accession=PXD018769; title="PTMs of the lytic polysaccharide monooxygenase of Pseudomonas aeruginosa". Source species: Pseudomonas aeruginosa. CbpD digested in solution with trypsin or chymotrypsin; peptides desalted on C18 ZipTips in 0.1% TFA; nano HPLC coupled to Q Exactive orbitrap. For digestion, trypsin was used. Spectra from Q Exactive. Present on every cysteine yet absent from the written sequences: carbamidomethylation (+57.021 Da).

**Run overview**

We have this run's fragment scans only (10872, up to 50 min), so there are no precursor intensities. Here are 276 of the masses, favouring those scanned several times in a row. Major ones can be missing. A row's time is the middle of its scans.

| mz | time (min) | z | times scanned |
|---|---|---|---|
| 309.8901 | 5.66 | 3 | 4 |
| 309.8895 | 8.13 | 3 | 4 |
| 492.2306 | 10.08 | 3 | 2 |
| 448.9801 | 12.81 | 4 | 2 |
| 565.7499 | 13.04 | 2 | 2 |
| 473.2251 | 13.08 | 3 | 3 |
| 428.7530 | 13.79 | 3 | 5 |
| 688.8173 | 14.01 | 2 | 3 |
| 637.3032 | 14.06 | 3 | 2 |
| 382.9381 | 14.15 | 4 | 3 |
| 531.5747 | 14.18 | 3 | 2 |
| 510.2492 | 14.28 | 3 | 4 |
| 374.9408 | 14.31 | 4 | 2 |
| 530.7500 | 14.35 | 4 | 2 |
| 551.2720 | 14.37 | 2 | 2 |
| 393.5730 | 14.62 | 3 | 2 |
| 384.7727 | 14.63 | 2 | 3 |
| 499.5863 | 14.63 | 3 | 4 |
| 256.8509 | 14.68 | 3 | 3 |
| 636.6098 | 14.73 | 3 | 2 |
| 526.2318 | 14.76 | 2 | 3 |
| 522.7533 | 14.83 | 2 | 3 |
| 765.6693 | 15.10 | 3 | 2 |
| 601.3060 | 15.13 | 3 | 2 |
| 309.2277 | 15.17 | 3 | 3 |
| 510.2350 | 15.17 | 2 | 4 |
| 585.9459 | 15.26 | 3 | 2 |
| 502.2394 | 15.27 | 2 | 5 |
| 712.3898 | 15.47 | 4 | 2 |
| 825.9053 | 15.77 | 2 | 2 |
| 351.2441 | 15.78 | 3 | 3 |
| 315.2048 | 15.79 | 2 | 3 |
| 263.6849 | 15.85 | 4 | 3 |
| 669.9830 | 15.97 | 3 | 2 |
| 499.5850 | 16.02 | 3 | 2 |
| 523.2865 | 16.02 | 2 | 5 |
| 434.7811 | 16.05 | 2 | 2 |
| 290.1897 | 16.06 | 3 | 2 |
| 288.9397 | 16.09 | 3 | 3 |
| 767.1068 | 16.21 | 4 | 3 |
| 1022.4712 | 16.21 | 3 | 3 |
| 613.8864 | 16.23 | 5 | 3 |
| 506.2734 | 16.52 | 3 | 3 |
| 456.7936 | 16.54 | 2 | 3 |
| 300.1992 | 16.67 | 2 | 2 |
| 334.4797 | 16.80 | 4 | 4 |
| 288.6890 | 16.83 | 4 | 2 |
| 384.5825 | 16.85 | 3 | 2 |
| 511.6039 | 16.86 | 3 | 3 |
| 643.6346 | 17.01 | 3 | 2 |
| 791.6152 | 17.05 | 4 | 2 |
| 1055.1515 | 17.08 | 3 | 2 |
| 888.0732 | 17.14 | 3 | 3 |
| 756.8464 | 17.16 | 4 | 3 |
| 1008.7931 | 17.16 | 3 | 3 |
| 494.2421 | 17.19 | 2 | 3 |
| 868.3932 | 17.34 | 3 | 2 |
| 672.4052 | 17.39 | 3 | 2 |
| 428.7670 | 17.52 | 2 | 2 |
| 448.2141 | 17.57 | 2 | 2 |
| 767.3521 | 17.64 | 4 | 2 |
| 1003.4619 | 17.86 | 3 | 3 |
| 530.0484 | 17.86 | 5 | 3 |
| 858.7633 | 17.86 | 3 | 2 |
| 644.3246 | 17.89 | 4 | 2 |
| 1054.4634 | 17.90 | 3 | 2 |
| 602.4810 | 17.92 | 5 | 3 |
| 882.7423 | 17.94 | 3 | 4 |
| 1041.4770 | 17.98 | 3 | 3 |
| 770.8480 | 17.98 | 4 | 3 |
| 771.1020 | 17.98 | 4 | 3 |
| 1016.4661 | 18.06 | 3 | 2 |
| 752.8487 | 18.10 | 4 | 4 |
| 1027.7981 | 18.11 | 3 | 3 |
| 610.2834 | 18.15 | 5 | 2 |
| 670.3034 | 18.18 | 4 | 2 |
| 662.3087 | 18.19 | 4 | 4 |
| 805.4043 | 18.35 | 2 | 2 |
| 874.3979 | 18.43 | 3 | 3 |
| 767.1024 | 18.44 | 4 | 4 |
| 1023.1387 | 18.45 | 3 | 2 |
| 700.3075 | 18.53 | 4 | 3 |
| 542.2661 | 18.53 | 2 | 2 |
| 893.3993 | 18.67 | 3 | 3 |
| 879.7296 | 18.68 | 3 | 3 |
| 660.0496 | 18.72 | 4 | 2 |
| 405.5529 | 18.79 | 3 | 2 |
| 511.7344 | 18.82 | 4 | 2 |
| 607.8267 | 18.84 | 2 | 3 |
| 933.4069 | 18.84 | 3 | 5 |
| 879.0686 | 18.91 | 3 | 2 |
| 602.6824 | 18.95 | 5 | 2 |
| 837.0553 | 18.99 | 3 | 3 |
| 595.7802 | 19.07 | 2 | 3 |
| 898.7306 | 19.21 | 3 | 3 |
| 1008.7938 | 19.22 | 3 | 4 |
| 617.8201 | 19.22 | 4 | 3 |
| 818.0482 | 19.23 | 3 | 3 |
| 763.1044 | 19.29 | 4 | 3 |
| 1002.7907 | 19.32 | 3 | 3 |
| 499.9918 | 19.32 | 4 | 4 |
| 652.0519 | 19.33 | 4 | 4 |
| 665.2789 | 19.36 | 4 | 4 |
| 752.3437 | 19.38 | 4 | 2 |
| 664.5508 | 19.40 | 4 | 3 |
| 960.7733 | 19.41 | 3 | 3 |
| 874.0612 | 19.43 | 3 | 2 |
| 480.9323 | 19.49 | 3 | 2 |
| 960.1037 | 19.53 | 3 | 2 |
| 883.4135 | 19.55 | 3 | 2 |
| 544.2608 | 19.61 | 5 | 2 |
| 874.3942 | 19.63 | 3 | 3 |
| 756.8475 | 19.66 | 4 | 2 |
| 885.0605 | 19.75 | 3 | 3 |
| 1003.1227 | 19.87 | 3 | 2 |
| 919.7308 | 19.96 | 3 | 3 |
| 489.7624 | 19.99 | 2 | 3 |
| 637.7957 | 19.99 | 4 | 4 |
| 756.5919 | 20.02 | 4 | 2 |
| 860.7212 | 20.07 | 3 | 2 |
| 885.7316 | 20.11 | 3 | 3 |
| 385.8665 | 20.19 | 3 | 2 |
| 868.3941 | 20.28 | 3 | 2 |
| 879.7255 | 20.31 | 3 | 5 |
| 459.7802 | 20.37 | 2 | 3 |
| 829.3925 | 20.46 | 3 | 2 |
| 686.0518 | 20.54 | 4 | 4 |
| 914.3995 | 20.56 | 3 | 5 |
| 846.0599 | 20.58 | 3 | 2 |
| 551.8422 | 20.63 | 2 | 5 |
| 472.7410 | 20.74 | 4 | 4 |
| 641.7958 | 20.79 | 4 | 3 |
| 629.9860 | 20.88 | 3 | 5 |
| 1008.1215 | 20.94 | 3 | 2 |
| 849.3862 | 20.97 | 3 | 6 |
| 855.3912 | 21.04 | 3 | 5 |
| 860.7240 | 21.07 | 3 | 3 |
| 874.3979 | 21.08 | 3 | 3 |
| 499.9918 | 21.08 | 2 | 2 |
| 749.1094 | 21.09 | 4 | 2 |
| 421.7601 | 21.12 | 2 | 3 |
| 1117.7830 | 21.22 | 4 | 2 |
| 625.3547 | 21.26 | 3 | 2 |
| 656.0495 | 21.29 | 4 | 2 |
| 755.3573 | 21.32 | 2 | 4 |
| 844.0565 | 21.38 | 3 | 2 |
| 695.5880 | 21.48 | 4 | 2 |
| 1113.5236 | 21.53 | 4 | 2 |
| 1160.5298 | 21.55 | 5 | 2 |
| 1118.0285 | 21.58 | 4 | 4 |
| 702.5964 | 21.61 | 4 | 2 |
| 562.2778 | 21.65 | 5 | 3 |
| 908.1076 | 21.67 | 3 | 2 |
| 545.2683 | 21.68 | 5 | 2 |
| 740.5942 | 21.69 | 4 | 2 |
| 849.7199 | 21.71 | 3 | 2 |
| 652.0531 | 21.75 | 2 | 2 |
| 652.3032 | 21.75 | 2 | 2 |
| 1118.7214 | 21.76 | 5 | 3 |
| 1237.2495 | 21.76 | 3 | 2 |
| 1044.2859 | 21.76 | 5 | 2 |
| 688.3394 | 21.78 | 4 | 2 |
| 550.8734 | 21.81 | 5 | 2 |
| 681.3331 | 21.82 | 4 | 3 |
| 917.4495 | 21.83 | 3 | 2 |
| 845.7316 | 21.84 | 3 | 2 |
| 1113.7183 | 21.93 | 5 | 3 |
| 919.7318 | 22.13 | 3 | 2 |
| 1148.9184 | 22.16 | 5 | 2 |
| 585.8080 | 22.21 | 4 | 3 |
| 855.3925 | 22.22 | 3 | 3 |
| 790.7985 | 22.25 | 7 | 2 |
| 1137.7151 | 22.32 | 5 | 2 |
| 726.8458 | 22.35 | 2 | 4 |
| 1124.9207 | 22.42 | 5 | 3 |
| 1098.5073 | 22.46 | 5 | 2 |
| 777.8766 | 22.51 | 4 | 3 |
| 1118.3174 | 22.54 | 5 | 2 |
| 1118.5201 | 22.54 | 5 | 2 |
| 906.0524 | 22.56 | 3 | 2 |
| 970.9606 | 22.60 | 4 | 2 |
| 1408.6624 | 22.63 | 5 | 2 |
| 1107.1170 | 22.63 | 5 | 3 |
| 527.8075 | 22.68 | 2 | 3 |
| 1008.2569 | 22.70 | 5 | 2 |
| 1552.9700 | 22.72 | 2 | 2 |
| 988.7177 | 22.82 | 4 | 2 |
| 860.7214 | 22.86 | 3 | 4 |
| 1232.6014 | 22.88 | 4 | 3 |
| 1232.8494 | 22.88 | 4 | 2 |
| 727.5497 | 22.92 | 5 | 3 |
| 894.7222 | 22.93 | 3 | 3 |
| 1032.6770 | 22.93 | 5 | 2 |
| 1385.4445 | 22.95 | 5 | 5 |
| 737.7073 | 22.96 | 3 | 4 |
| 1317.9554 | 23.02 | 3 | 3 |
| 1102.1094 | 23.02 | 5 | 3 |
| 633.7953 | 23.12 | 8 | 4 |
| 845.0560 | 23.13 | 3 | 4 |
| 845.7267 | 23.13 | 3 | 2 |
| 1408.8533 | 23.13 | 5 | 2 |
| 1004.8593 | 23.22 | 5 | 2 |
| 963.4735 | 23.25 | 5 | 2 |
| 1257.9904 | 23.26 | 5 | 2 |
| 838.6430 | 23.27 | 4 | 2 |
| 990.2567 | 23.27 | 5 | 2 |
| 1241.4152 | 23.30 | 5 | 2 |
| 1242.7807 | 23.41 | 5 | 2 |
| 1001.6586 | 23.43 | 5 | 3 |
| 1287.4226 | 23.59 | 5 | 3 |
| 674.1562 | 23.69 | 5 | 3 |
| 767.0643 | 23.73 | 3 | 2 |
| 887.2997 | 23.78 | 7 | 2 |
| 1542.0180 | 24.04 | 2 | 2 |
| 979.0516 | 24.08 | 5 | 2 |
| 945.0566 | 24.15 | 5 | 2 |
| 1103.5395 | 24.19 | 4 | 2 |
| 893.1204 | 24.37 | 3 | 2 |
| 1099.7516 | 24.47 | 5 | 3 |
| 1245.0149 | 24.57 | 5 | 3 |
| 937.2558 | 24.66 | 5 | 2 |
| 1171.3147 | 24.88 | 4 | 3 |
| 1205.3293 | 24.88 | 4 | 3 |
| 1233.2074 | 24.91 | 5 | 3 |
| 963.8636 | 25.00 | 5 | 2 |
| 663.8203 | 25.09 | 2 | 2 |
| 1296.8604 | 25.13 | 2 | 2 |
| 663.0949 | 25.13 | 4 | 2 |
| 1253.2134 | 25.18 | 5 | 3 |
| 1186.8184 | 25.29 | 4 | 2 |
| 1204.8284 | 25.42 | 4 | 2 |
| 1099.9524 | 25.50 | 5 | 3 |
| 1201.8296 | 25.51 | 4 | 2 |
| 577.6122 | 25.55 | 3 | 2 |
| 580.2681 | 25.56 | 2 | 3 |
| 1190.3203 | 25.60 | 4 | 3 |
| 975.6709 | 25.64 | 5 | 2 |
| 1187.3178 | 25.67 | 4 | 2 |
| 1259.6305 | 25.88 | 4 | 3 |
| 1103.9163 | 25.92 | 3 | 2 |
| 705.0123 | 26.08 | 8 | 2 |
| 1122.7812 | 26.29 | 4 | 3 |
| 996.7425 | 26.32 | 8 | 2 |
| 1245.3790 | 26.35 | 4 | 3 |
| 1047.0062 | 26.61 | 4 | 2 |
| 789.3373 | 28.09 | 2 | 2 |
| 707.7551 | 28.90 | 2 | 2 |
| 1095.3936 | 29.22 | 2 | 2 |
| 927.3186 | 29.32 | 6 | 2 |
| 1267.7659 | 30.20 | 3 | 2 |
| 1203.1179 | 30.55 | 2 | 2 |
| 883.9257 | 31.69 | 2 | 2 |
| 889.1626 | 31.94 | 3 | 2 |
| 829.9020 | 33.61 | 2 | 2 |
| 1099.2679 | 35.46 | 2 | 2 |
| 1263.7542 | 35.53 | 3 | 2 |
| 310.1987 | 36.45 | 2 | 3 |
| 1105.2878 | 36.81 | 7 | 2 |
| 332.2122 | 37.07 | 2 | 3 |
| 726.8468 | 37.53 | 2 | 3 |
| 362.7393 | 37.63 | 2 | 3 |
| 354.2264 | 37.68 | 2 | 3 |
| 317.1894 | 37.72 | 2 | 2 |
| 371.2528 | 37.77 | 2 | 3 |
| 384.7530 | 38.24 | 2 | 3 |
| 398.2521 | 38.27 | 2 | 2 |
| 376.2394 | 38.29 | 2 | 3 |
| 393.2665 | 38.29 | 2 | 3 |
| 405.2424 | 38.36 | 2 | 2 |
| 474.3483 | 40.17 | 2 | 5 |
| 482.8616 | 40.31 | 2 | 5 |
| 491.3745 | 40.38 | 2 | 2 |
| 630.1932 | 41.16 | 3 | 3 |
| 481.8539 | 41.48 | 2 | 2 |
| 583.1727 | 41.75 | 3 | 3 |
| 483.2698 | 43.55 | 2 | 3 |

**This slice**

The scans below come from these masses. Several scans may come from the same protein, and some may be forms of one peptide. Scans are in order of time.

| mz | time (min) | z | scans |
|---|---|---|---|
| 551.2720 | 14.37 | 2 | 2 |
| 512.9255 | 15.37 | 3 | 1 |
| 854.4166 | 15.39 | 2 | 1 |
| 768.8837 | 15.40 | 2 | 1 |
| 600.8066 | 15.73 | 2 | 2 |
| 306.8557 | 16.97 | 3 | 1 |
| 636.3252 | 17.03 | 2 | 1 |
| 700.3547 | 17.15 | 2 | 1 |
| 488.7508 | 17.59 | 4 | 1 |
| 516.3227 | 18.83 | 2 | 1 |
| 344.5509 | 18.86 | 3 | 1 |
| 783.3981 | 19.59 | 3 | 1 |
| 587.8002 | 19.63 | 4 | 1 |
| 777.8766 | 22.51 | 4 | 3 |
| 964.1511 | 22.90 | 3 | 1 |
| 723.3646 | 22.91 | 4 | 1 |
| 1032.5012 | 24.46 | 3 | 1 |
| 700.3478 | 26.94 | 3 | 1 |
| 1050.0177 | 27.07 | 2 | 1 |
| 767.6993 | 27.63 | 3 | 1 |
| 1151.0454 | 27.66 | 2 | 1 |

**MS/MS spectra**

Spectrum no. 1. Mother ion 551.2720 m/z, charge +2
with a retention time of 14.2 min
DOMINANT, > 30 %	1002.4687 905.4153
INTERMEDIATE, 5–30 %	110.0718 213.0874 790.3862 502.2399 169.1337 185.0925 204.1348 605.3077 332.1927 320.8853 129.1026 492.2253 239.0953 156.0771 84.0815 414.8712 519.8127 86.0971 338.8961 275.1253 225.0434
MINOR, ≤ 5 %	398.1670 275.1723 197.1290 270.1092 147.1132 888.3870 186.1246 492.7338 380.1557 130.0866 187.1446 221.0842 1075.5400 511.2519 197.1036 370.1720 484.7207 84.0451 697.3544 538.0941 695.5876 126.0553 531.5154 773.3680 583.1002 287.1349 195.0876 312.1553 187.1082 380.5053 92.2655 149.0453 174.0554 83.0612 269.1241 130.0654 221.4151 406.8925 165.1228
Interpreted peaks: y1 +K (147.11), y2 +G (204.13), y3 +A (275.17), y4 +G (332.19), y5 +C (492.23), y6 +L (605.31), y8 +GQ (790.39), y9 +D (905.42), y10 +P (1002.47), b2 +VP (197.13), b3 +D (312.16), y1-H2O (129.10), y1-NH3 (130.09), y2-H2O (186.12), y2-NH3 (187.11), y8-NH3 (773.37), y9-NH3 (888.39), y10-H2O++ (492.73), a2 (169.13), internal-PD-CO (185.09), internal-PD (213.09), internal-PDG (270.11), internal-PDGQ (398.17), internal-PDGQL (511.25), imm Q-NH3 (84.05), imm K-NH3 (84.08), imm L/I (86.10)
First choice: VPDGQLCGAGK [99%]

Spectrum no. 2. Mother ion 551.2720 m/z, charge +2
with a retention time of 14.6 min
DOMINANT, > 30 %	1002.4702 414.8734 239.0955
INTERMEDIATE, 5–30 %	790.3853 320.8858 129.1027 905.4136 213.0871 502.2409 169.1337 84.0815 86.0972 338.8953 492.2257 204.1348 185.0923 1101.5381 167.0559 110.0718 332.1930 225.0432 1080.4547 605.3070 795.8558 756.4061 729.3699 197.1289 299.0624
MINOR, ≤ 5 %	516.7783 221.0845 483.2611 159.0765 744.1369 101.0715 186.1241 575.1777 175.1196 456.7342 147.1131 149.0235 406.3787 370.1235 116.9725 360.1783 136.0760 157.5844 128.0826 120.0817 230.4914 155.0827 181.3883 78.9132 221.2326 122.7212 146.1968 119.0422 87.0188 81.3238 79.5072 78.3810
Same precursor as scan 1 and at about the same time. The peaks in common include that scan's y1, y2, y4, y5, y6, y8, y9 and y10.
Interpreted peaks: y1 +K (147.11), y2 +G (204.13), y4 +GA (332.19), y5 +C (492.23), y6 +L (605.31), y8 +GQ (790.39), y9 +D (905.41), y10 +P (1002.47), b2 +VP (197.13), y1-H2O (129.10), y2-H2O (186.12), a2 (169.13), precursor (1101.54), imm K-NH3 (84.08), imm L/I (86.10), imm Q (101.07)
First choice: VPDGQLCGAGK [99%]

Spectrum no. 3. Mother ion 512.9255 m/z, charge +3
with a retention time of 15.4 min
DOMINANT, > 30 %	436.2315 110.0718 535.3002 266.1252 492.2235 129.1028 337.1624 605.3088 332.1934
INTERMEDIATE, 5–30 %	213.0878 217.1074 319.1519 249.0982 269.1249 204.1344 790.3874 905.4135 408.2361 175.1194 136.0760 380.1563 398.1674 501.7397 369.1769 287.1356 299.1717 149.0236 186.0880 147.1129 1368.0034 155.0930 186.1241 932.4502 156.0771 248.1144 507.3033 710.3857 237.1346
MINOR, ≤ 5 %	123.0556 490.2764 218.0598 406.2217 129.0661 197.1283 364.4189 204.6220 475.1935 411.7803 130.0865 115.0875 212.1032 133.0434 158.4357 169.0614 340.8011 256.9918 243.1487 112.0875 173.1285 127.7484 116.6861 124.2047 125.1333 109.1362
Against scan 1, this peptide measures about 435.23 Da heavier. The peaks in common include scan 1's y1, y2, y4, y5, y6, y8 and y9.
Interpreted peaks: y1 +K (147.11), y2 +G (204.13), y4 +GA (332.19), y5 +C (492.22), y6 +L (605.31), y8 +GQ (790.39), y9 +D (905.41), y10++ +P (501.74), b2 +HQ (266.13), b3 +A (337.16), b4 +V (436.23), b5 +V (535.30), y1-H2O (129.10), y1-NH3 (130.09), y2-H2O (186.12), y5-NH3 (475.19), b2-H2O (248.11), b2-NH3 (249.10), b3-H2O (319.15), a4 (408.24), a5 (507.30), internal-GA (129.07), internal-GQ (186.09), internal-VP (197.13), internal-PD (213.09), internal-CG (218.06), internal-QAV (299.17), internal-VPDG (369.18), internal-PDGQ (398.17), imm H (110.07), imm C(cam) (133.04)
First choice: HQAVVPDGQLCGAGK [99%]

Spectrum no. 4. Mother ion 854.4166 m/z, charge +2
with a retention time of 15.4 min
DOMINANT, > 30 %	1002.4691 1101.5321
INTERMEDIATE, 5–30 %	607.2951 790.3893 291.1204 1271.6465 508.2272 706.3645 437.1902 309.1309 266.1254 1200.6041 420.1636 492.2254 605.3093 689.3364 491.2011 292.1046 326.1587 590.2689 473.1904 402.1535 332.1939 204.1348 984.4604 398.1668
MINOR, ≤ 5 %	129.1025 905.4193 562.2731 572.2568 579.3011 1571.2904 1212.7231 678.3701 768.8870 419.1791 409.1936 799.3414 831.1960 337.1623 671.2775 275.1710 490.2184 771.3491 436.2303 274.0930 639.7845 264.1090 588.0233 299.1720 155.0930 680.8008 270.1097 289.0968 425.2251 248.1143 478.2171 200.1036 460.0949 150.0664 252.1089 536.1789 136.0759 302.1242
Compared with scan 3, this peptide measures about 171.06 Da heavier. The peaks in common include that scan's y2, y4, y5, y6, y8 and y9. Moved by the same mass: that scan's b2 to 437.19 (b4 here), b3 to 508.23 (b5 here), b4 to 607.30 (b6 here), b5 to 706.36 (b7 here).
Interpreted peaks: y2 +GK (204.13), y3 +A (275.17), y4 +G (332.19), y5 +C (492.23), y6 +L (605.31), y8 +GQ (790.39), y9 +D (905.42), y10 +P (1002.47), y11 +V (1101.53), y12 +V (1200.60), y13 +A (1271.65), y15++ +HQ (768.89), b3 +GNH (309.13), b4 +Q (437.19), b5 +A (508.23), b6 +V (607.30), b7 +V (706.36), y1-H2O (129.10), y10-H2O (984.46), b3-H2O (291.12), b3-NH3 (292.10), b4-H2O (419.18), b4-NH3 (420.16), b5-H2O (490.22), b5-NH3 (491.20), b6-NH3 (590.27), b7-NH3 (689.34), a4 (409.19), a6 (579.30), a7 (678.37), internal-QA (200.10), internal-NH (252.11), internal-HQ (266.13), internal-PDG (270.11), internal-CGA (289.10), internal-QAV (299.17), internal-HQA (337.16), internal-PDGQ (398.17), internal-HQAV (436.23)
First choice: GNHQAVVPDGQLCGAGK [99%]

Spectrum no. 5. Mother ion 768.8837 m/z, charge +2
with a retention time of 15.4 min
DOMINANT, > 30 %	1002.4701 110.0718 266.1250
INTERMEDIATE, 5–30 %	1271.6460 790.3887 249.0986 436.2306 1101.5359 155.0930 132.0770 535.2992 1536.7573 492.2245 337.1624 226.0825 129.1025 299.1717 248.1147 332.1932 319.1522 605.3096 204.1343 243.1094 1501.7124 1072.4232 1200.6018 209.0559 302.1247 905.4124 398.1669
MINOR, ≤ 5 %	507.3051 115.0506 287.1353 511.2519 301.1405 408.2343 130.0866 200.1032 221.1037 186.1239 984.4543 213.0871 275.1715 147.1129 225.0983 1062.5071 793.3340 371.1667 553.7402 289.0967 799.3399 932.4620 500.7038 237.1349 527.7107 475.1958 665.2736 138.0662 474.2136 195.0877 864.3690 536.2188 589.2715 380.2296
Same neutral mass as scan 3, in a different charge state and at about the same time. Recurring here: that scan's b5, y1, y2, y4, y5, y6, y8 and y9.
Interpreted peaks: y1 +K (147.11), y2 +G (204.13), y3 +A (275.17), y4 +G (332.19), y5 +C (492.22), y6 +L (605.31), y8 +GQ (790.39), y9 +D (905.41), y10 +P (1002.47), y11 +V (1101.54), y12 +V (1200.60), y13 +A (1271.65), b2 +HQ (266.13), b3 +A (337.16), b4 +V (436.23), b5 +V (535.30), b9 (932.46), y1-H2O (129.10), y1-NH3 (130.09), y2-H2O (186.12), y5-NH3 (475.20), y10-H2O (984.45), b2-H2O (248.11), b2-NH3 (249.10), b3-H2O (319.15), a4 (408.23), a5 (507.31), precursor (1536.76), internal-QA (200.10), internal-PD (213.09), internal-CGA (289.10), internal-QAV (299.17), internal-PDGQ (398.17), internal-PDGQL (511.25), imm H (110.07)
First choice: HQAVVPDGQLCGAGK [99%]

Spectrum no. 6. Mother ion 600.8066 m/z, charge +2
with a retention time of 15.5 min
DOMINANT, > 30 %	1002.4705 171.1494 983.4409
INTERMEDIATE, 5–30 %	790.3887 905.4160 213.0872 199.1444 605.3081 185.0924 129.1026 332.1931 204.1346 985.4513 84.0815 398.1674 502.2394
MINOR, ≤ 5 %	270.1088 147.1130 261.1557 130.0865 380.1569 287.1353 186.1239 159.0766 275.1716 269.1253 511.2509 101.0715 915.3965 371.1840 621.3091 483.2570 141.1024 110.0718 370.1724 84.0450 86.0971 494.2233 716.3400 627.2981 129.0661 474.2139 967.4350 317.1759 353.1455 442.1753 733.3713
Compared with scan 1, the neutral mass is about 99.07 Da heavier. Recurring here: scan 1's y1, y2, y3, y4, y6, y8, y9 and y10.
Interpreted peaks: y1 +K (147.11), y2 +G (204.13), y3 +A (275.17), y4 +G (332.19), y6 +LC (605.31), y7 +Q (733.37), y8 +G (790.39), y9 +D (905.42), y10 +P (1002.47), b2 +VV (199.14), y1-H2O (129.10), y1-NH3 (130.09), y2-H2O (186.12), y7-NH3 (716.34), y10-NH3 (985.45), a2 (171.15), internal-GA (129.07), internal-PD-CO (185.09), internal-PD (213.09), internal-PDG (270.11), internal-PDGQ (398.17), internal-PDGQL (511.25), imm Q-NH3 (84.05), imm K-NH3 (84.08), imm L/I (86.10), imm Q (101.07)
First choice: VVPDGQLCGAGK [99%]

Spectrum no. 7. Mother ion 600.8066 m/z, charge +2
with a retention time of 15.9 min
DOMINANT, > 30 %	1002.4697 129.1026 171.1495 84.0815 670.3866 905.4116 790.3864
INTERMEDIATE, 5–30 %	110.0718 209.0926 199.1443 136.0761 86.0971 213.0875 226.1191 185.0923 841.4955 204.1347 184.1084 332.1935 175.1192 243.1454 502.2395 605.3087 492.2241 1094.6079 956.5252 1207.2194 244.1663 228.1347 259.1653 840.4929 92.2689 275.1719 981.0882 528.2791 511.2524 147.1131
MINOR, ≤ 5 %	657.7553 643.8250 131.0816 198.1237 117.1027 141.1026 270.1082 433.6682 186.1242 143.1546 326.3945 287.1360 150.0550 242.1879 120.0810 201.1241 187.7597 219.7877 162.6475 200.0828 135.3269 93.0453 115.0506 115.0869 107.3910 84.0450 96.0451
Same precursor as scan 6 and at about the same time. Shared peaks include that scan's y1, y2, y3, y4, y6, y8, y9 and y10.
Interpreted peaks: y1 +K (147.11), y2 +G (204.13), y3 +A (275.17), y4 +G (332.19), y5 +C (492.22), y6 +L (605.31), y8 +GQ (790.39), y9 +D (905.41), y10 +P (1002.47), b2 +VV (199.14), y1-H2O (129.10), y2-H2O (186.12), a2 (171.15), internal-PDG (270.11), internal-PDGQL (511.25), imm Q-NH3 (84.05), imm K-NH3 (84.08), imm L/I (86.10)
First choice: VVPDGQLCGAGK [99%]

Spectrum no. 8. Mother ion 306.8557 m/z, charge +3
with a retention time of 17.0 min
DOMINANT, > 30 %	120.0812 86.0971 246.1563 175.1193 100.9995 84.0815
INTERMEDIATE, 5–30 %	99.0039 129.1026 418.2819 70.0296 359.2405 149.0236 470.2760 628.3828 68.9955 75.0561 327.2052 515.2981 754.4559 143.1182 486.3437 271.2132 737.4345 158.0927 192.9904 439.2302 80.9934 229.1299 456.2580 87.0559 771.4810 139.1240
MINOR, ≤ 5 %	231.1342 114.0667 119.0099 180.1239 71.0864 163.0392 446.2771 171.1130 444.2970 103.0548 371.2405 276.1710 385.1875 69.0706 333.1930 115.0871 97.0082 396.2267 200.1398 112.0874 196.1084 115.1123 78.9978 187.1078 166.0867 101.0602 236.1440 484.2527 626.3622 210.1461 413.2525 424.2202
Interpreted peaks: y1 +R (175.12), y2 +A (246.16), y3 +L (359.24), y3++ (180.12), y7 (771.48), b2 +FK (276.17), b3 +G (333.19), b4 +L (446.28), y1-NH3 (158.09), y2-NH3 (229.13), y4-NH3 (456.26), y6-NH3 (626.36), y7-NH3 (754.46), a4 (418.28), internal-GL-CO (143.12), internal-GL (171.11), internal-KGLN (413.25), imm K-NH3 (84.08), imm L/I (86.10), imm N (87.06), imm R-NH3 (112.09), imm F (120.08)
First choice: FKGLNLAR [99%]

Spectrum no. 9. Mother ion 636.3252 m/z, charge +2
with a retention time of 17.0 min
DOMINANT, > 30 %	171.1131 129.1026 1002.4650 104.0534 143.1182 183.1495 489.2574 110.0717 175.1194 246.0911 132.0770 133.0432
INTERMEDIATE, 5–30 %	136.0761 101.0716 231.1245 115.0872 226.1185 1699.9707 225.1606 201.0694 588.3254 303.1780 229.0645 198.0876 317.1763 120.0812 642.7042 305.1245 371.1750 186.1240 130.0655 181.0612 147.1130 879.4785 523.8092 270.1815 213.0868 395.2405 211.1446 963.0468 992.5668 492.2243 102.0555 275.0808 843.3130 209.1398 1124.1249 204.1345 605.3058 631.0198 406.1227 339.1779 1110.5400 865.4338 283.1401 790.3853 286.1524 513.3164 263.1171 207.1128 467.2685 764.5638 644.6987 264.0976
Relative to scan 6, the neutral mass is about 71.04 Da heavier. Recurring here: that scan's y1, y2, y6, y8 and y10. Shifted by that mass: scan 6's b2 to 270.18 (b3 here).
Interpreted peaks: y1 +K (147.11), y2 +G (204.13), y5 +CGA (492.22), y6 +L (605.31), y8 +GQ (790.39), y10 +PD (1002.47), b2 +AV (171.11), b3 +V (270.18), y1-H2O (129.10), y2-H2O (186.12), a2 (143.12), imm Q (101.07), imm C(cam) (133.04)
First choice: AVVPDGQLCGAGK [99%]

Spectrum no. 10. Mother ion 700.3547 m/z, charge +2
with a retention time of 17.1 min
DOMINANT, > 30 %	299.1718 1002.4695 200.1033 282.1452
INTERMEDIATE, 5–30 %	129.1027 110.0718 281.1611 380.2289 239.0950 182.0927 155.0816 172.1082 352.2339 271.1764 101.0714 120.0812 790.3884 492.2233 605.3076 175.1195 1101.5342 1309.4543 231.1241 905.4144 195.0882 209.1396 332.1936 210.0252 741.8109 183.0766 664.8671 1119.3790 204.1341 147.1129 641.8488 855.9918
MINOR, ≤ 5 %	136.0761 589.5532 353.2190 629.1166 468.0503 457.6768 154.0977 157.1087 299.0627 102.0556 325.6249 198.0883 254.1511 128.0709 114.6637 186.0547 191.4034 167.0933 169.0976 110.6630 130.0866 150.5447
Relative to scan 9, the neutral mass is about 128.06 Da heavier. The peaks in common include that scan's y1, y2, y5, y6, y8 and y10. Shifted by that mass: that scan's b2 to 299.17 (b3 here).
Interpreted peaks: y1 +K (147.11), y2 +G (204.13), y4 +GA (332.19), y5 +C (492.22), y6 +L (605.31), y8 +GQ (790.39), y9 +D (905.41), y10 +P (1002.47), y11 +V (1101.53), b2 +QA (200.10), b3 +V (299.17), y1-H2O (129.10), y1-NH3 (130.09), b2-H2O (182.09), b2-NH3 (183.08), b3-H2O (281.16), b3-NH3 (282.15), b4-H2O (380.23), a1 (101.07), a2 (172.11), a3 (271.18)
First choice: QAVVPDGQLCGAGK [99%]

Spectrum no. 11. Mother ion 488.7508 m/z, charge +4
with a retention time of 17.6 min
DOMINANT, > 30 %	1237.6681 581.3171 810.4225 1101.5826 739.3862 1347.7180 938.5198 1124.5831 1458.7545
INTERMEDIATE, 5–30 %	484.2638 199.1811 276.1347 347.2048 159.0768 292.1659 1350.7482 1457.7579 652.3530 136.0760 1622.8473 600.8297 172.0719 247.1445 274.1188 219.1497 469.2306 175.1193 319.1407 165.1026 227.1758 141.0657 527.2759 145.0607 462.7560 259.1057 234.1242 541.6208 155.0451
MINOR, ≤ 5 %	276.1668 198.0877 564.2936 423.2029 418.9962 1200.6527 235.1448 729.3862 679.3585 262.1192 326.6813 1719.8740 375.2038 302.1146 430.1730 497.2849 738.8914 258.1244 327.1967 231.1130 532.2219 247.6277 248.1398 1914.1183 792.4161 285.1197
Interpreted peaks: y1 +R (175.12), y2 +T (276.17), y3 +A (347.20), y4 +H (484.26), y5 +P (581.32), y6 +A (652.35), y6++ (326.68), y7 +S (739.39), y8 +A (810.42), y9 +K (938.52), y10 +Y (1101.58), y11 +V (1200.65), y11++ (600.83), y12 +F (1347.72), y14 +FQ (1622.85), y14+++ (541.62), b2 +AS (159.08), y3-H2O++ (165.10), y4-NH3++ (234.12), y5-NH3 (564.29), y8-H2O (792.42), y13-H2O (1457.76), y13-NH3 (1458.75), y13-H2O++ (729.39), y15-NH3 (1719.87), b2-H2O (141.07), b3-H2O (198.09), internal-SG (145.06), internal-GN (172.07), internal-FV-CO (219.15), internal-FV (247.14), internal-FQ-CO (248.14), internal-SGN (259.11), internal-NF (262.12), internal-FQ (276.13), internal-YK (292.17), internal-GNF (319.14), internal-QFV (375.20), internal-FQF (423.20), imm Y (136.08)
First choice: ASGNFQFVYKASAPHATR [99%]

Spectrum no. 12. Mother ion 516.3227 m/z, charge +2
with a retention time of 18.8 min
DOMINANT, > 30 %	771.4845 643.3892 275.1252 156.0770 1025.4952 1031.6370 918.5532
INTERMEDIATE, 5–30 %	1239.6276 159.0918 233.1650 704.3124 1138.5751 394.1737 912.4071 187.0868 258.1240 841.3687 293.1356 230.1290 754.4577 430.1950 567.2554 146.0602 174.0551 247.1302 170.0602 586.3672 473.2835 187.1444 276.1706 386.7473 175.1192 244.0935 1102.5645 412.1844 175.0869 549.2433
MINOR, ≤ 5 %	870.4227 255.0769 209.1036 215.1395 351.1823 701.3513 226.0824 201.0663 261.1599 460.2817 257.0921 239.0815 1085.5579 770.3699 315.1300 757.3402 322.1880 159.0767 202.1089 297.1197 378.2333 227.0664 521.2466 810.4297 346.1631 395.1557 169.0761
Interpreted peaks: y1 +R (175.12), y4 +NLA (473.28), y5 +L (586.37), y6 +G (643.39), y7 +K (771.48), y8 +F (918.55), b2 +LF (261.16), y7-NH3 (754.46), a2 (233.17), precursor (1031.64)
First choice: LFKGLNLAR [99%]

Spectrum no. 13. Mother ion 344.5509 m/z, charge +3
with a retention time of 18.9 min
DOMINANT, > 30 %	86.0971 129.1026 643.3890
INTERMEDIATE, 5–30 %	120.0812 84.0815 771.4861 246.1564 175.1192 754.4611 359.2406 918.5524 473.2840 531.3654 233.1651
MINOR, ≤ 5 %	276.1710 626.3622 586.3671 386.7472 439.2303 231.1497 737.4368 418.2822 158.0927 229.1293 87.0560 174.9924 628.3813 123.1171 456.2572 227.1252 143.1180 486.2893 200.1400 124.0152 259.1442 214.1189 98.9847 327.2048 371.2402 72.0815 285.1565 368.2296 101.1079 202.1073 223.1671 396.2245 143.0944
Same neutral mass as scan 12, in a different charge state and at about the same time. Recurring here: scan 12's y1, y4, y5, y6, y7 and y8.
Interpreted peaks: y1 +R (175.12), y2 +A (246.16), y3 +L (359.24), y4 +N (473.28), y5 +L (586.37), y6 +G (643.39), y7 +K (771.49), y8 +F (918.55), y1-NH3 (158.09), y2-NH3 (229.13), y4-NH3 (456.26), y6-NH3 (626.36), y7-NH3 (754.46), a2 (233.17), internal-FK (276.17), internal-GLN (285.16), imm K-NH3 (84.08), imm L/I (86.10), imm N (87.06), imm K (101.11), imm F (120.08)
First choice: LFKGLNLAR [99%]

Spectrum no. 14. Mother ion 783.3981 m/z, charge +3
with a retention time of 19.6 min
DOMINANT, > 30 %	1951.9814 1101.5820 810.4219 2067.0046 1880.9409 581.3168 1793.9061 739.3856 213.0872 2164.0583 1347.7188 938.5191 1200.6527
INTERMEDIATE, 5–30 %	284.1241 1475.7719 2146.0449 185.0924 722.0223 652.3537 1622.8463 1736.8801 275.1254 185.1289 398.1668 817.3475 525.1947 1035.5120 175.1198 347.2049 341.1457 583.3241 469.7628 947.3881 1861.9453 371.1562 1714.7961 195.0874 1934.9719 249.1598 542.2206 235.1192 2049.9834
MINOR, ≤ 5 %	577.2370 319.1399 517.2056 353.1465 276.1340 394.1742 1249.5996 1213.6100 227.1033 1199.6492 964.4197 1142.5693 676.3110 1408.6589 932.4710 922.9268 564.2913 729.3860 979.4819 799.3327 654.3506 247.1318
Relative to scan 11, the neutral mass is about 396.20 Da heavier. The peaks in common include scan 11's y6, y7, y8, y9, y10, y11, y12 and y14.
Interpreted peaks: y1 +R (175.12), y3 +AT (347.20), y5 +PH (581.32), y6 +A (652.35), y7 +S (739.39), y8 +A (810.42), y9 +K (938.52), y9++ (469.76), y10 +Y (1101.58), y11 +V (1200.65), y12 +F (1347.72), y13 +Q (1475.77), y14 +F (1622.85), y15 +N (1736.88), y16 +G (1793.91), y17 +S (1880.94), y18 +A (1951.98), y19 +D (2067.00), y20 +P (2164.06), y20+++ (722.02), b2 +IA (185.13), y5-NH3 (564.29), y13-H2O++ (729.39), y19-NH3 (2049.98), y20-H2O (2146.04), internal-PD-CO (185.09), internal-PD (213.09), internal-PH (235.12), internal-FQ (276.13), internal-APD (284.12), internal-GNF (319.14), internal-PDAS (371.16), internal-PDASGN (542.22)
First choice: IAPDASGNFQFVYKASAPHATR [99%]

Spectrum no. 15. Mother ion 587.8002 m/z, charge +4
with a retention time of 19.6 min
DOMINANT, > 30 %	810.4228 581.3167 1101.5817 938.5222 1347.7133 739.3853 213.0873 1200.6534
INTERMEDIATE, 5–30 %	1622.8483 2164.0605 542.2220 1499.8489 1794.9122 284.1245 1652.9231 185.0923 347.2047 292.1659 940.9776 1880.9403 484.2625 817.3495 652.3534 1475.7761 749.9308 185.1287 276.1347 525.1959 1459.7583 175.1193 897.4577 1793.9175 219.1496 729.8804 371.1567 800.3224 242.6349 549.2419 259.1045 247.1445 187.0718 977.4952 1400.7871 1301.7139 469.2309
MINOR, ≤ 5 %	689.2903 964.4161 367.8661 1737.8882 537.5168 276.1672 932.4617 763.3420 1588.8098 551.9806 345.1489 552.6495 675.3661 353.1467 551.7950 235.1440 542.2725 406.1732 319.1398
The same neutral mass as scan 14, in a different charge state and at about the same time. The peaks in common include scan 14's y10, y11, y12, y13, y14, y16, y17 and y20.
Interpreted peaks: y1 +R (175.12), y2 +T (276.17), y3 +A (347.20), y4 +H (484.26), y4++ (242.63), y5 +P (581.32), y6 +A (652.35), y7 +S (739.39), y8 +A (810.42), y9 +K (938.52), y10 +Y (1101.58), y10+++ (367.87), y11 +V (1200.65), y12 +F (1347.71), y13 +Q (1475.78), y14 +F (1622.85), y16 +GN (1793.92), y16++ (897.46), y17 +S (1880.94), y17++ (940.98), y20 +PDA (2164.06), b2 +IA (185.13), y13-NH3++ (729.88), y17-NH3++ (932.46), internal-PD-CO (185.09), internal-DA (187.07), internal-PD (213.09), internal-FV-CO (219.15), internal-FV (247.14), internal-SGN (259.10), internal-FQ (276.13), internal-APD (284.12), internal-YK (292.17), internal-GNF (319.14), internal-PDAS (371.16), internal-SGNF (406.17), internal-PDASGN (542.22)
First choice: IAPDASGNFQFVYKASAPHATR [99%]

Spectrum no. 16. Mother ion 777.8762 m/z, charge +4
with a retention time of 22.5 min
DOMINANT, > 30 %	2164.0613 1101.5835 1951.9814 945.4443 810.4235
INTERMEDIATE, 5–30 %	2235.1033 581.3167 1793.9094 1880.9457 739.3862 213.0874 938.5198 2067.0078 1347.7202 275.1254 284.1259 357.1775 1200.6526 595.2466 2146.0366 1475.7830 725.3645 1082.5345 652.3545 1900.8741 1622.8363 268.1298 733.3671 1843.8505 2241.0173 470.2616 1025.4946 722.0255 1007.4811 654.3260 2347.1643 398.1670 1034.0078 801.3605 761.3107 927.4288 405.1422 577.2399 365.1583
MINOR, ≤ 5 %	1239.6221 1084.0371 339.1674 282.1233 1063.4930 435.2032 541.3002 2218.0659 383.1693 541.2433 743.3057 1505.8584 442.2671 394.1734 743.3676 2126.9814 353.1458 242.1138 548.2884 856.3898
Relative to scan 14, this peptide measures about 760.30 Da heavier. Recurring here: that scan's y13, y14, y16, y17, y18, y19, y20 and y20+++.
Interpreted peaks: y5 (581.32), y6 +A (652.35), y7 +S (739.39), y8 +A (810.42), y9 +K (938.52), y10 +Y (1101.58), y11 +V (1200.65), y12 +F (1347.72), y13 +Q (1475.78), y14 +F (1622.84), y16 +GN (1793.91), y17 +S (1880.95), y18 +A (1951.98), y19 +D (2067.01), y19++ (1034.01), y20 +P (2164.06), y20++ (1082.53), y20+++ (722.03), y21 +A (2235.10), b3 +SDW[Oxidation] (405.14), b7 (761.31), y19-NH3++ (1025.49), y20-H2O (2146.04), y21-NH3 (2218.07), b7-H2O (743.31), b8-H2O (856.39), b9-H2O (927.43), internal-PD (213.09), internal-APD (284.13), internal-PSTA (357.18), internal-PSTAI (470.26), internal-PSTAIA (541.30)
First choice: SDW[Oxidation]PSTAIAPDASGNFQFVYKASAPHATR [70%]

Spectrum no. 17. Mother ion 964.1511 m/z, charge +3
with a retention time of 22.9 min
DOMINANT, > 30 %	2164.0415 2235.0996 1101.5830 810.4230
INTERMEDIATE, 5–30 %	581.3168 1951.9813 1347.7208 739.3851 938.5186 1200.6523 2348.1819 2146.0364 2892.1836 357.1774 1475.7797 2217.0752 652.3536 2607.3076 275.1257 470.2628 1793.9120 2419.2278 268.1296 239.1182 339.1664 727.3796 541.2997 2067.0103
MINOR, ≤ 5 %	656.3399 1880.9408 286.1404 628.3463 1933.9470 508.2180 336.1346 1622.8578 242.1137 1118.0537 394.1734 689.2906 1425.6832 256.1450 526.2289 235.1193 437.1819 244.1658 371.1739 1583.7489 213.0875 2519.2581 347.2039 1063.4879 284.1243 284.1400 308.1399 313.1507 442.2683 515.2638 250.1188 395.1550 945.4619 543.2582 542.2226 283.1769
Relative to scan 14, the neutral mass is about 542.26 Da heavier. Shared peaks include scan 14's y11, y12, y13, y14, y16, y17, y18 and y19. Shifted by that mass: that scan's b2 to 727.38 (b7 here).
Interpreted peaks: y3 +ATR (347.20), y5 +PH (581.32), y6 +A (652.35), y7 +S (739.39), y8 +A (810.42), y9 +K (938.52), y10 +Y (1101.58), y11 +V (1200.65), y12 +F (1347.72), y13 +Q (1475.78), y14 +F (1622.86), y16 +GN (1793.91), y17 +S (1880.94), y18 +A (1951.98), y19 +D (2067.01), y21 +AP (2235.10), y21++ (1118.05), y22 +I (2348.18), y23 +A (2419.23), y25 +ST (2607.31), b2 +WP (284.14), b3 +S (371.17), b5 +TA (543.26), b6 +I (656.34), b7 +A (727.38), y20-H2O (2146.04), y21-H2O (2217.08), a2 (256.15), a5 (515.26), a6 (628.35), internal-PD (213.09), internal-PH (235.12), internal-PST-H2O (268.13), internal-APD (284.12), internal-PST (286.14), internal-PSTA (357.18), internal-PSTAI (470.26), internal-PSTAIA (541.30), internal-PDASGN (542.22)
First choice: WPSTAIAPDASGNFQFVYKASAPHATR [99%]

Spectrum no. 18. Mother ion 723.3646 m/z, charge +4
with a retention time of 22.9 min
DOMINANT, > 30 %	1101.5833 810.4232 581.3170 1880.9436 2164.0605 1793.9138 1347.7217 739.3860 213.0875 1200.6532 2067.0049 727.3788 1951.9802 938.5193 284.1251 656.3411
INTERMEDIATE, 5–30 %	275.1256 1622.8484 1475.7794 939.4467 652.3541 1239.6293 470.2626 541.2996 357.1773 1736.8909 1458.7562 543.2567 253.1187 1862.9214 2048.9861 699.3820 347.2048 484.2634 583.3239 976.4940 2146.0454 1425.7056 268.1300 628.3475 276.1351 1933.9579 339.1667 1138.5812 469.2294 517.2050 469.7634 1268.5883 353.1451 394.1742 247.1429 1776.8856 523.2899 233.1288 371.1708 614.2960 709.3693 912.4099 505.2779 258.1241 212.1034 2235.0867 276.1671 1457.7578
Same neutral mass as scan 17, in a different charge state and at about the same time. The peaks in common include scan 17's y12, y13, y14, y16, y17, y18, y19 and y21.
Interpreted peaks: y2 +TR (276.17), y3 +A (347.20), y4 +H (484.26), y5 +P (581.32), y6 +A (652.35), y7 +S (739.39), y8 +A (810.42), y9 +K (938.52), y9++ (469.76), y10 +Y (1101.58), y11 +V (1200.65), y12 +F (1347.72), y13 +Q (1475.78), y14 +F (1622.85), y15 +N (1736.89), y16 +G (1793.91), y17 +S (1880.94), y18 +A (1951.98), y18++ (976.49), y19 +D (2067.00), y20 +P (2164.06), y21 +A (2235.09), b3 +WPS (371.17), b5 +TA (543.26), b6 +I (656.34), b7 +A (727.38), b13 (1268.59), y13-H2O (1457.76), y13-NH3 (1458.76), y16-NH3 (1776.89), y17-H2O (1862.92), y18-H2O (1933.96), y19-H2O (2048.99), y20-H2O (2146.05), b7-H2O (709.37), a6 (628.35), a7 (699.38), internal-PD (213.09), internal-FV (247.14), internal-FQ (276.14), internal-APD (284.13), internal-PSTA (357.18), internal-PSTAI (470.26), internal-PSTAIA (541.30)
First choice: WPSTAIAPDASGNFQFVYKASAPHATR [99%]

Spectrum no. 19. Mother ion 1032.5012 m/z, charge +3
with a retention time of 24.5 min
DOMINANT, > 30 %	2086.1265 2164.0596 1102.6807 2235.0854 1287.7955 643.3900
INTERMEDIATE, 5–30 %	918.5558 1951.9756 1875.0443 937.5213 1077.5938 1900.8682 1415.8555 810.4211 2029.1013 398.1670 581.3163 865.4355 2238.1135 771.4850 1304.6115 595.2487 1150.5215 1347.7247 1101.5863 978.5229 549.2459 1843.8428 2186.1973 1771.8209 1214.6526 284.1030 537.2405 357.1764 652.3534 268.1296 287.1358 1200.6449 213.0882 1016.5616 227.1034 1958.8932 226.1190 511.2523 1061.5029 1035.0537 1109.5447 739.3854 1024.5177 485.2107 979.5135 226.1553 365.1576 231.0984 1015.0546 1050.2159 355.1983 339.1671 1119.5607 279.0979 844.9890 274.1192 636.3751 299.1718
Interpreted peaks: y5 (581.32), y6 +A (652.35), y7 +S (739.39), y8 +A (810.42), y10 +YK (1101.59), y11 +V (1200.64), y12 +F (1347.72), y18 (1951.98), y20 +PD (2164.06), y21 +A (2235.09), y21-NH3++ (1109.54), internal-PSTA (357.18)
First choice: SDWPSTAIAPDASGNFQFVYKASAPHATR isolated at M+3 [90%]

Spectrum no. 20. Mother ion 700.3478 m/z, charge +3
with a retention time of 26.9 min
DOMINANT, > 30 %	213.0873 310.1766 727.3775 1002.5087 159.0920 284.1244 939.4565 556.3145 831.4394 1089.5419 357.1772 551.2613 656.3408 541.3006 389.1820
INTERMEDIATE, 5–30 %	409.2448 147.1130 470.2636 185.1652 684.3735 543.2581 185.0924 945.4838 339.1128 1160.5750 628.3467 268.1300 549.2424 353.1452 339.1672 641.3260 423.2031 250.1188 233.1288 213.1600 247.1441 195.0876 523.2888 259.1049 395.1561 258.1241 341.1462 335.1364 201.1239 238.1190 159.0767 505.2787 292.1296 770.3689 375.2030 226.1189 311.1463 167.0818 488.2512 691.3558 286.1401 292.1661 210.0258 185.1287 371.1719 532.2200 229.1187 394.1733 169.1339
Relative to scan 18, the neutral mass is about 791.41 Da lighter. Shared peaks include scan 18's b3, b5, b6 and b7. Moved by the same mass: scan 18's y9 to 147.11 (y1 here), y10 to 310.18 (y2 here), y11 to 409.24 (y3 here), y12 to 556.31 (y4 here), y13 to 684.37 (y5 here).
Interpreted peaks: y1 +K (147.11), y2 +Y (310.18), y3 +V (409.24), y4 +F (556.31), y5 +Q (684.37), y6 +F (831.44), y7 +N (945.48), y8 +G (1002.51), y9 +S (1089.54), y10 +A (1160.58), b3 +WPS (371.17), b5 +TA (543.26), b6 +I (656.34), b7 +A (727.38), b9 +PD (939.46), y2-H2O (292.17), a6 (628.35), internal-AS (159.08), internal-PS-H2O (167.08), internal-PS (185.09), internal-AI (185.13), internal-PD (213.09), internal-FV (247.14), internal-SGN (259.10), internal-PST-H2O (268.13), internal-APD (284.12), internal-PST (286.14), internal-PSTA (357.18), internal-QFV (375.20), internal-FQF (423.20), internal-PSTAI (470.26), internal-PSTAIA (541.30), imm W (159.09)
First choice: WPSTAIAPDASGNFQFVYK [99%]

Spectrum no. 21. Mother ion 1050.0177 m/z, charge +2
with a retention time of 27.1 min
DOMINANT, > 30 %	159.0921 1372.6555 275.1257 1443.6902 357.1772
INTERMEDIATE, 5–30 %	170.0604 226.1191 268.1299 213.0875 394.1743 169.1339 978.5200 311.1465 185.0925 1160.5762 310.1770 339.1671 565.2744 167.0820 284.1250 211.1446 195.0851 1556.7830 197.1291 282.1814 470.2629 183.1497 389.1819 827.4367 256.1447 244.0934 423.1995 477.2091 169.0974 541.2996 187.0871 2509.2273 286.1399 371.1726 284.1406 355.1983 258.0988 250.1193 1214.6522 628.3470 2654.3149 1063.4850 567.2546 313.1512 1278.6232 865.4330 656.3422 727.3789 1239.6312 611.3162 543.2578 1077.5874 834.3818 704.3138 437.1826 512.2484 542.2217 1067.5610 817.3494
Same neutral mass as scan 20, in a different charge state and at about the same time. Shared peaks include that scan's b3, b5, b6, b7, y2 and y10.
Interpreted peaks: y2 +YK (310.18), y10 (1160.58), y12 +PD (1372.66), y13 +A (1443.69), y14 +I (1556.78), b2 +WP (284.14), b3 +S (371.17), b5 +TA (543.26), b6 +I (656.34), b7 +A (727.38), a2 (256.14), a6 (628.35), internal-PST-H2O (268.13), internal-IAP (282.18), internal-APD (284.13), internal-PST (286.14), internal-PSTA (357.18), internal-PSTAI (470.26), internal-PSTAIA (541.30), internal-PDASGN (542.22), imm W (159.09)
First choice: WPSTAIAPDASGNFQFVYK [90%]

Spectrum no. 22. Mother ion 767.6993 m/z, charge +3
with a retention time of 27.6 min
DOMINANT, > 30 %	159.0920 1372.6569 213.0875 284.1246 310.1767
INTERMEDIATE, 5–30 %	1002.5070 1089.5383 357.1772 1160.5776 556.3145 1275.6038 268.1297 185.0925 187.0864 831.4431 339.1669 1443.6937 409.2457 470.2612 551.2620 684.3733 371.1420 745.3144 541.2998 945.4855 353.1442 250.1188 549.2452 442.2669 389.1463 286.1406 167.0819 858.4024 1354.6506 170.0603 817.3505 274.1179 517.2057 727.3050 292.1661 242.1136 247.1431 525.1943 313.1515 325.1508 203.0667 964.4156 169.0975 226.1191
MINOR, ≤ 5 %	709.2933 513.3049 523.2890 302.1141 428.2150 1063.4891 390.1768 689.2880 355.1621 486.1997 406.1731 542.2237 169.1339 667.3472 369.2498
Relative to scan 20, the neutral mass is about 202.05 Da heavier. Recurring here: scan 20's y3, y4, y5, y6, y7, y8, y9 and y10. Shifted by that mass: that scan's b5 to 745.31 (b7 here), b6 to 858.40 (b8 here).
Interpreted peaks: y2 +YK (310.18), y3 +V (409.25), y4 +F (556.31), y5 +Q (684.37), y6 +F (831.44), y7 +N (945.49), y8 +G (1002.51), y9 +S (1089.54), y10 +A (1160.58), y11 +D (1275.60), y12 +P (1372.66), y13 +A (1443.69), b2 +SD (203.07), b3 +W (389.15), b4 +P (486.20), b7 +STA (745.31), b8 +I (858.40), y2-H2O (292.17), y5-NH3 (667.35), y12-H2O (1354.65), b7-H2O (727.31), internal-PS-H2O (167.08), internal-AP (169.10), internal-PS (185.09), internal-PD (213.09), internal-FV (247.14), internal-PST-H2O (268.13), internal-DW-CO (274.12), internal-APD (284.12), internal-PST (286.14), internal-DW (302.11), internal-APDA (355.16), internal-PSTA (357.18), internal-NFQ (390.18), internal-SGNF (406.17), internal-PSTAI (470.26), internal-PSTAIA (541.30), internal-PDASGN (542.22), imm W (159.09)
First choice: SDWPSTAIAPDASGNFQFVYK [99%]

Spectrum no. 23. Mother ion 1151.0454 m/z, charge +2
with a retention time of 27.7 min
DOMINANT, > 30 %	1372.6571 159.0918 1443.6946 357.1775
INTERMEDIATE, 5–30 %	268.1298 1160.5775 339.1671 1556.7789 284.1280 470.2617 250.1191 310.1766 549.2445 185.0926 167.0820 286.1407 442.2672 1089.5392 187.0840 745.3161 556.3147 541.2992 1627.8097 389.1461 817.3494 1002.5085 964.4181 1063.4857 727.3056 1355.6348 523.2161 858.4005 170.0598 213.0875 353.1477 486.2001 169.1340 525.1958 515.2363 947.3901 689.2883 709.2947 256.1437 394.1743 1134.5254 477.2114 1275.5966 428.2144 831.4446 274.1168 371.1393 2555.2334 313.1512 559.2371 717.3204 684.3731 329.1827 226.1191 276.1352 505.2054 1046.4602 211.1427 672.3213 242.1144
The same neutral mass as scan 22, in a different charge state and at about the same time. Shared peaks include scan 22's y5, y6, y8, y9, y10, y11, y12 and y13.
Interpreted peaks: y2 +YK (310.18), y4 +FV (556.31), y5 +Q (684.37), y6 +F (831.44), y8 +GN (1002.51), y9 +S (1089.54), y10 +A (1160.58), y11 +D (1275.60), y12 +P (1372.66), y13 +A (1443.69), y14 +I (1556.78), y15 +A (1627.81), b3 +SDW (389.15), b4 +P (486.20), b7 +STA (745.32), b8 +I (858.40), y12-NH3 (1355.63), b3-H2O (371.14), b7-H2O (727.31), a7 (717.32), internal-PS-H2O (167.08), internal-PS (185.09), internal-PD (213.09), internal-PST-H2O (268.13), internal-FQ (276.14), internal-PST (286.14), internal-PSTA (357.18), internal-PSTAI (470.26), internal-PSTAIA (541.30), imm W (159.09)
First choice: SDWPSTAIAPDASGNFQFVYK [99%]

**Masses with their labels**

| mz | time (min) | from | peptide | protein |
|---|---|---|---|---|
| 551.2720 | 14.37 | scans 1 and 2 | VPDGQLCGAGK | cbpD (or a close relative) |
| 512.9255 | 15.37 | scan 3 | HQAVVPDGQLCGAGK | cbpD (or a close relative) |
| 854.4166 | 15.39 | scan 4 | GNHQAVVPDGQLCGAGK | cbpD (or a close relative) |
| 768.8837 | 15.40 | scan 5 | HQAVVPDGQLCGAGK | cbpD (or a close relative) |
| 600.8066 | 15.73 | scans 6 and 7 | VVPDGQLCGAGK | cbpD (or a close relative) |
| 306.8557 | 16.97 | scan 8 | FKGLNLAR | cbpD (or a close relative) |
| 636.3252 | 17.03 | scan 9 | AVVPDGQLCGAGK | cbpD (or a close relative) |
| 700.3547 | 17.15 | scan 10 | QAVVPDGQLCGAGK | cbpD (or a close relative) |
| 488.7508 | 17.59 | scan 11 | ASGNFQFVYKASAPHATR | cbpD (or a close relative) |
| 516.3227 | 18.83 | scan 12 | LFKGLNLAR | cbpD (or a close relative) |
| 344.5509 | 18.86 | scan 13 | LFKGLNLAR | cbpD (or a close relative) |
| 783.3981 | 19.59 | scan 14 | IAPDASGNFQFVYKASAPHATR | cbpD (or a close relative) |
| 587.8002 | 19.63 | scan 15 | IAPDASGNFQFVYKASAPHATR | cbpD (or a close relative) |
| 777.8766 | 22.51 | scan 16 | SDW[Oxidation]PSTAIAPDASGNFQFVYKASAPHATR (uncertain) | cbpD (or a close relative), if the peptide is right |
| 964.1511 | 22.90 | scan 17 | WPSTAIAPDASGNFQFVYKASAPHATR | cbpD (or a close relative) |
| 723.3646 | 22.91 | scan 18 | WPSTAIAPDASGNFQFVYKASAPHATR | cbpD (or a close relative) |
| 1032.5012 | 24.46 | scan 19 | SDWPSTAIAPDASGNFQFVYKASAPHATR isolated at M+3 | cbpD (or a close relative) |
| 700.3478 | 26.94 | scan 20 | WPSTAIAPDASGNFQFVYK | cbpD (or a close relative) |
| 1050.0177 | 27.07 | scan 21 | WPSTAIAPDASGNFQFVYK | cbpD (or a close relative) |
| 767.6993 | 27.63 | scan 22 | SDWPSTAIAPDASGNFQFVYK | cbpD (or a close relative) |
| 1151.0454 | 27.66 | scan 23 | SDWPSTAIAPDASGNFQFVYK | cbpD (or a close relative) |

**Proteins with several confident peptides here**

- Scans 1, 2, 3, 4, 5, 6, 7, 8, 9, 10, 11, 12, 13, 14, 15, 17, 18, 19, 20, 21, 22 and 23: 14 peptides of Chitin-binding protein CbpD (cbpD, Q9I589). These scans cover residues 77-93 and 95-132 of its 389 residues. Each could also come from a close relative. Scan 16 may belong here too.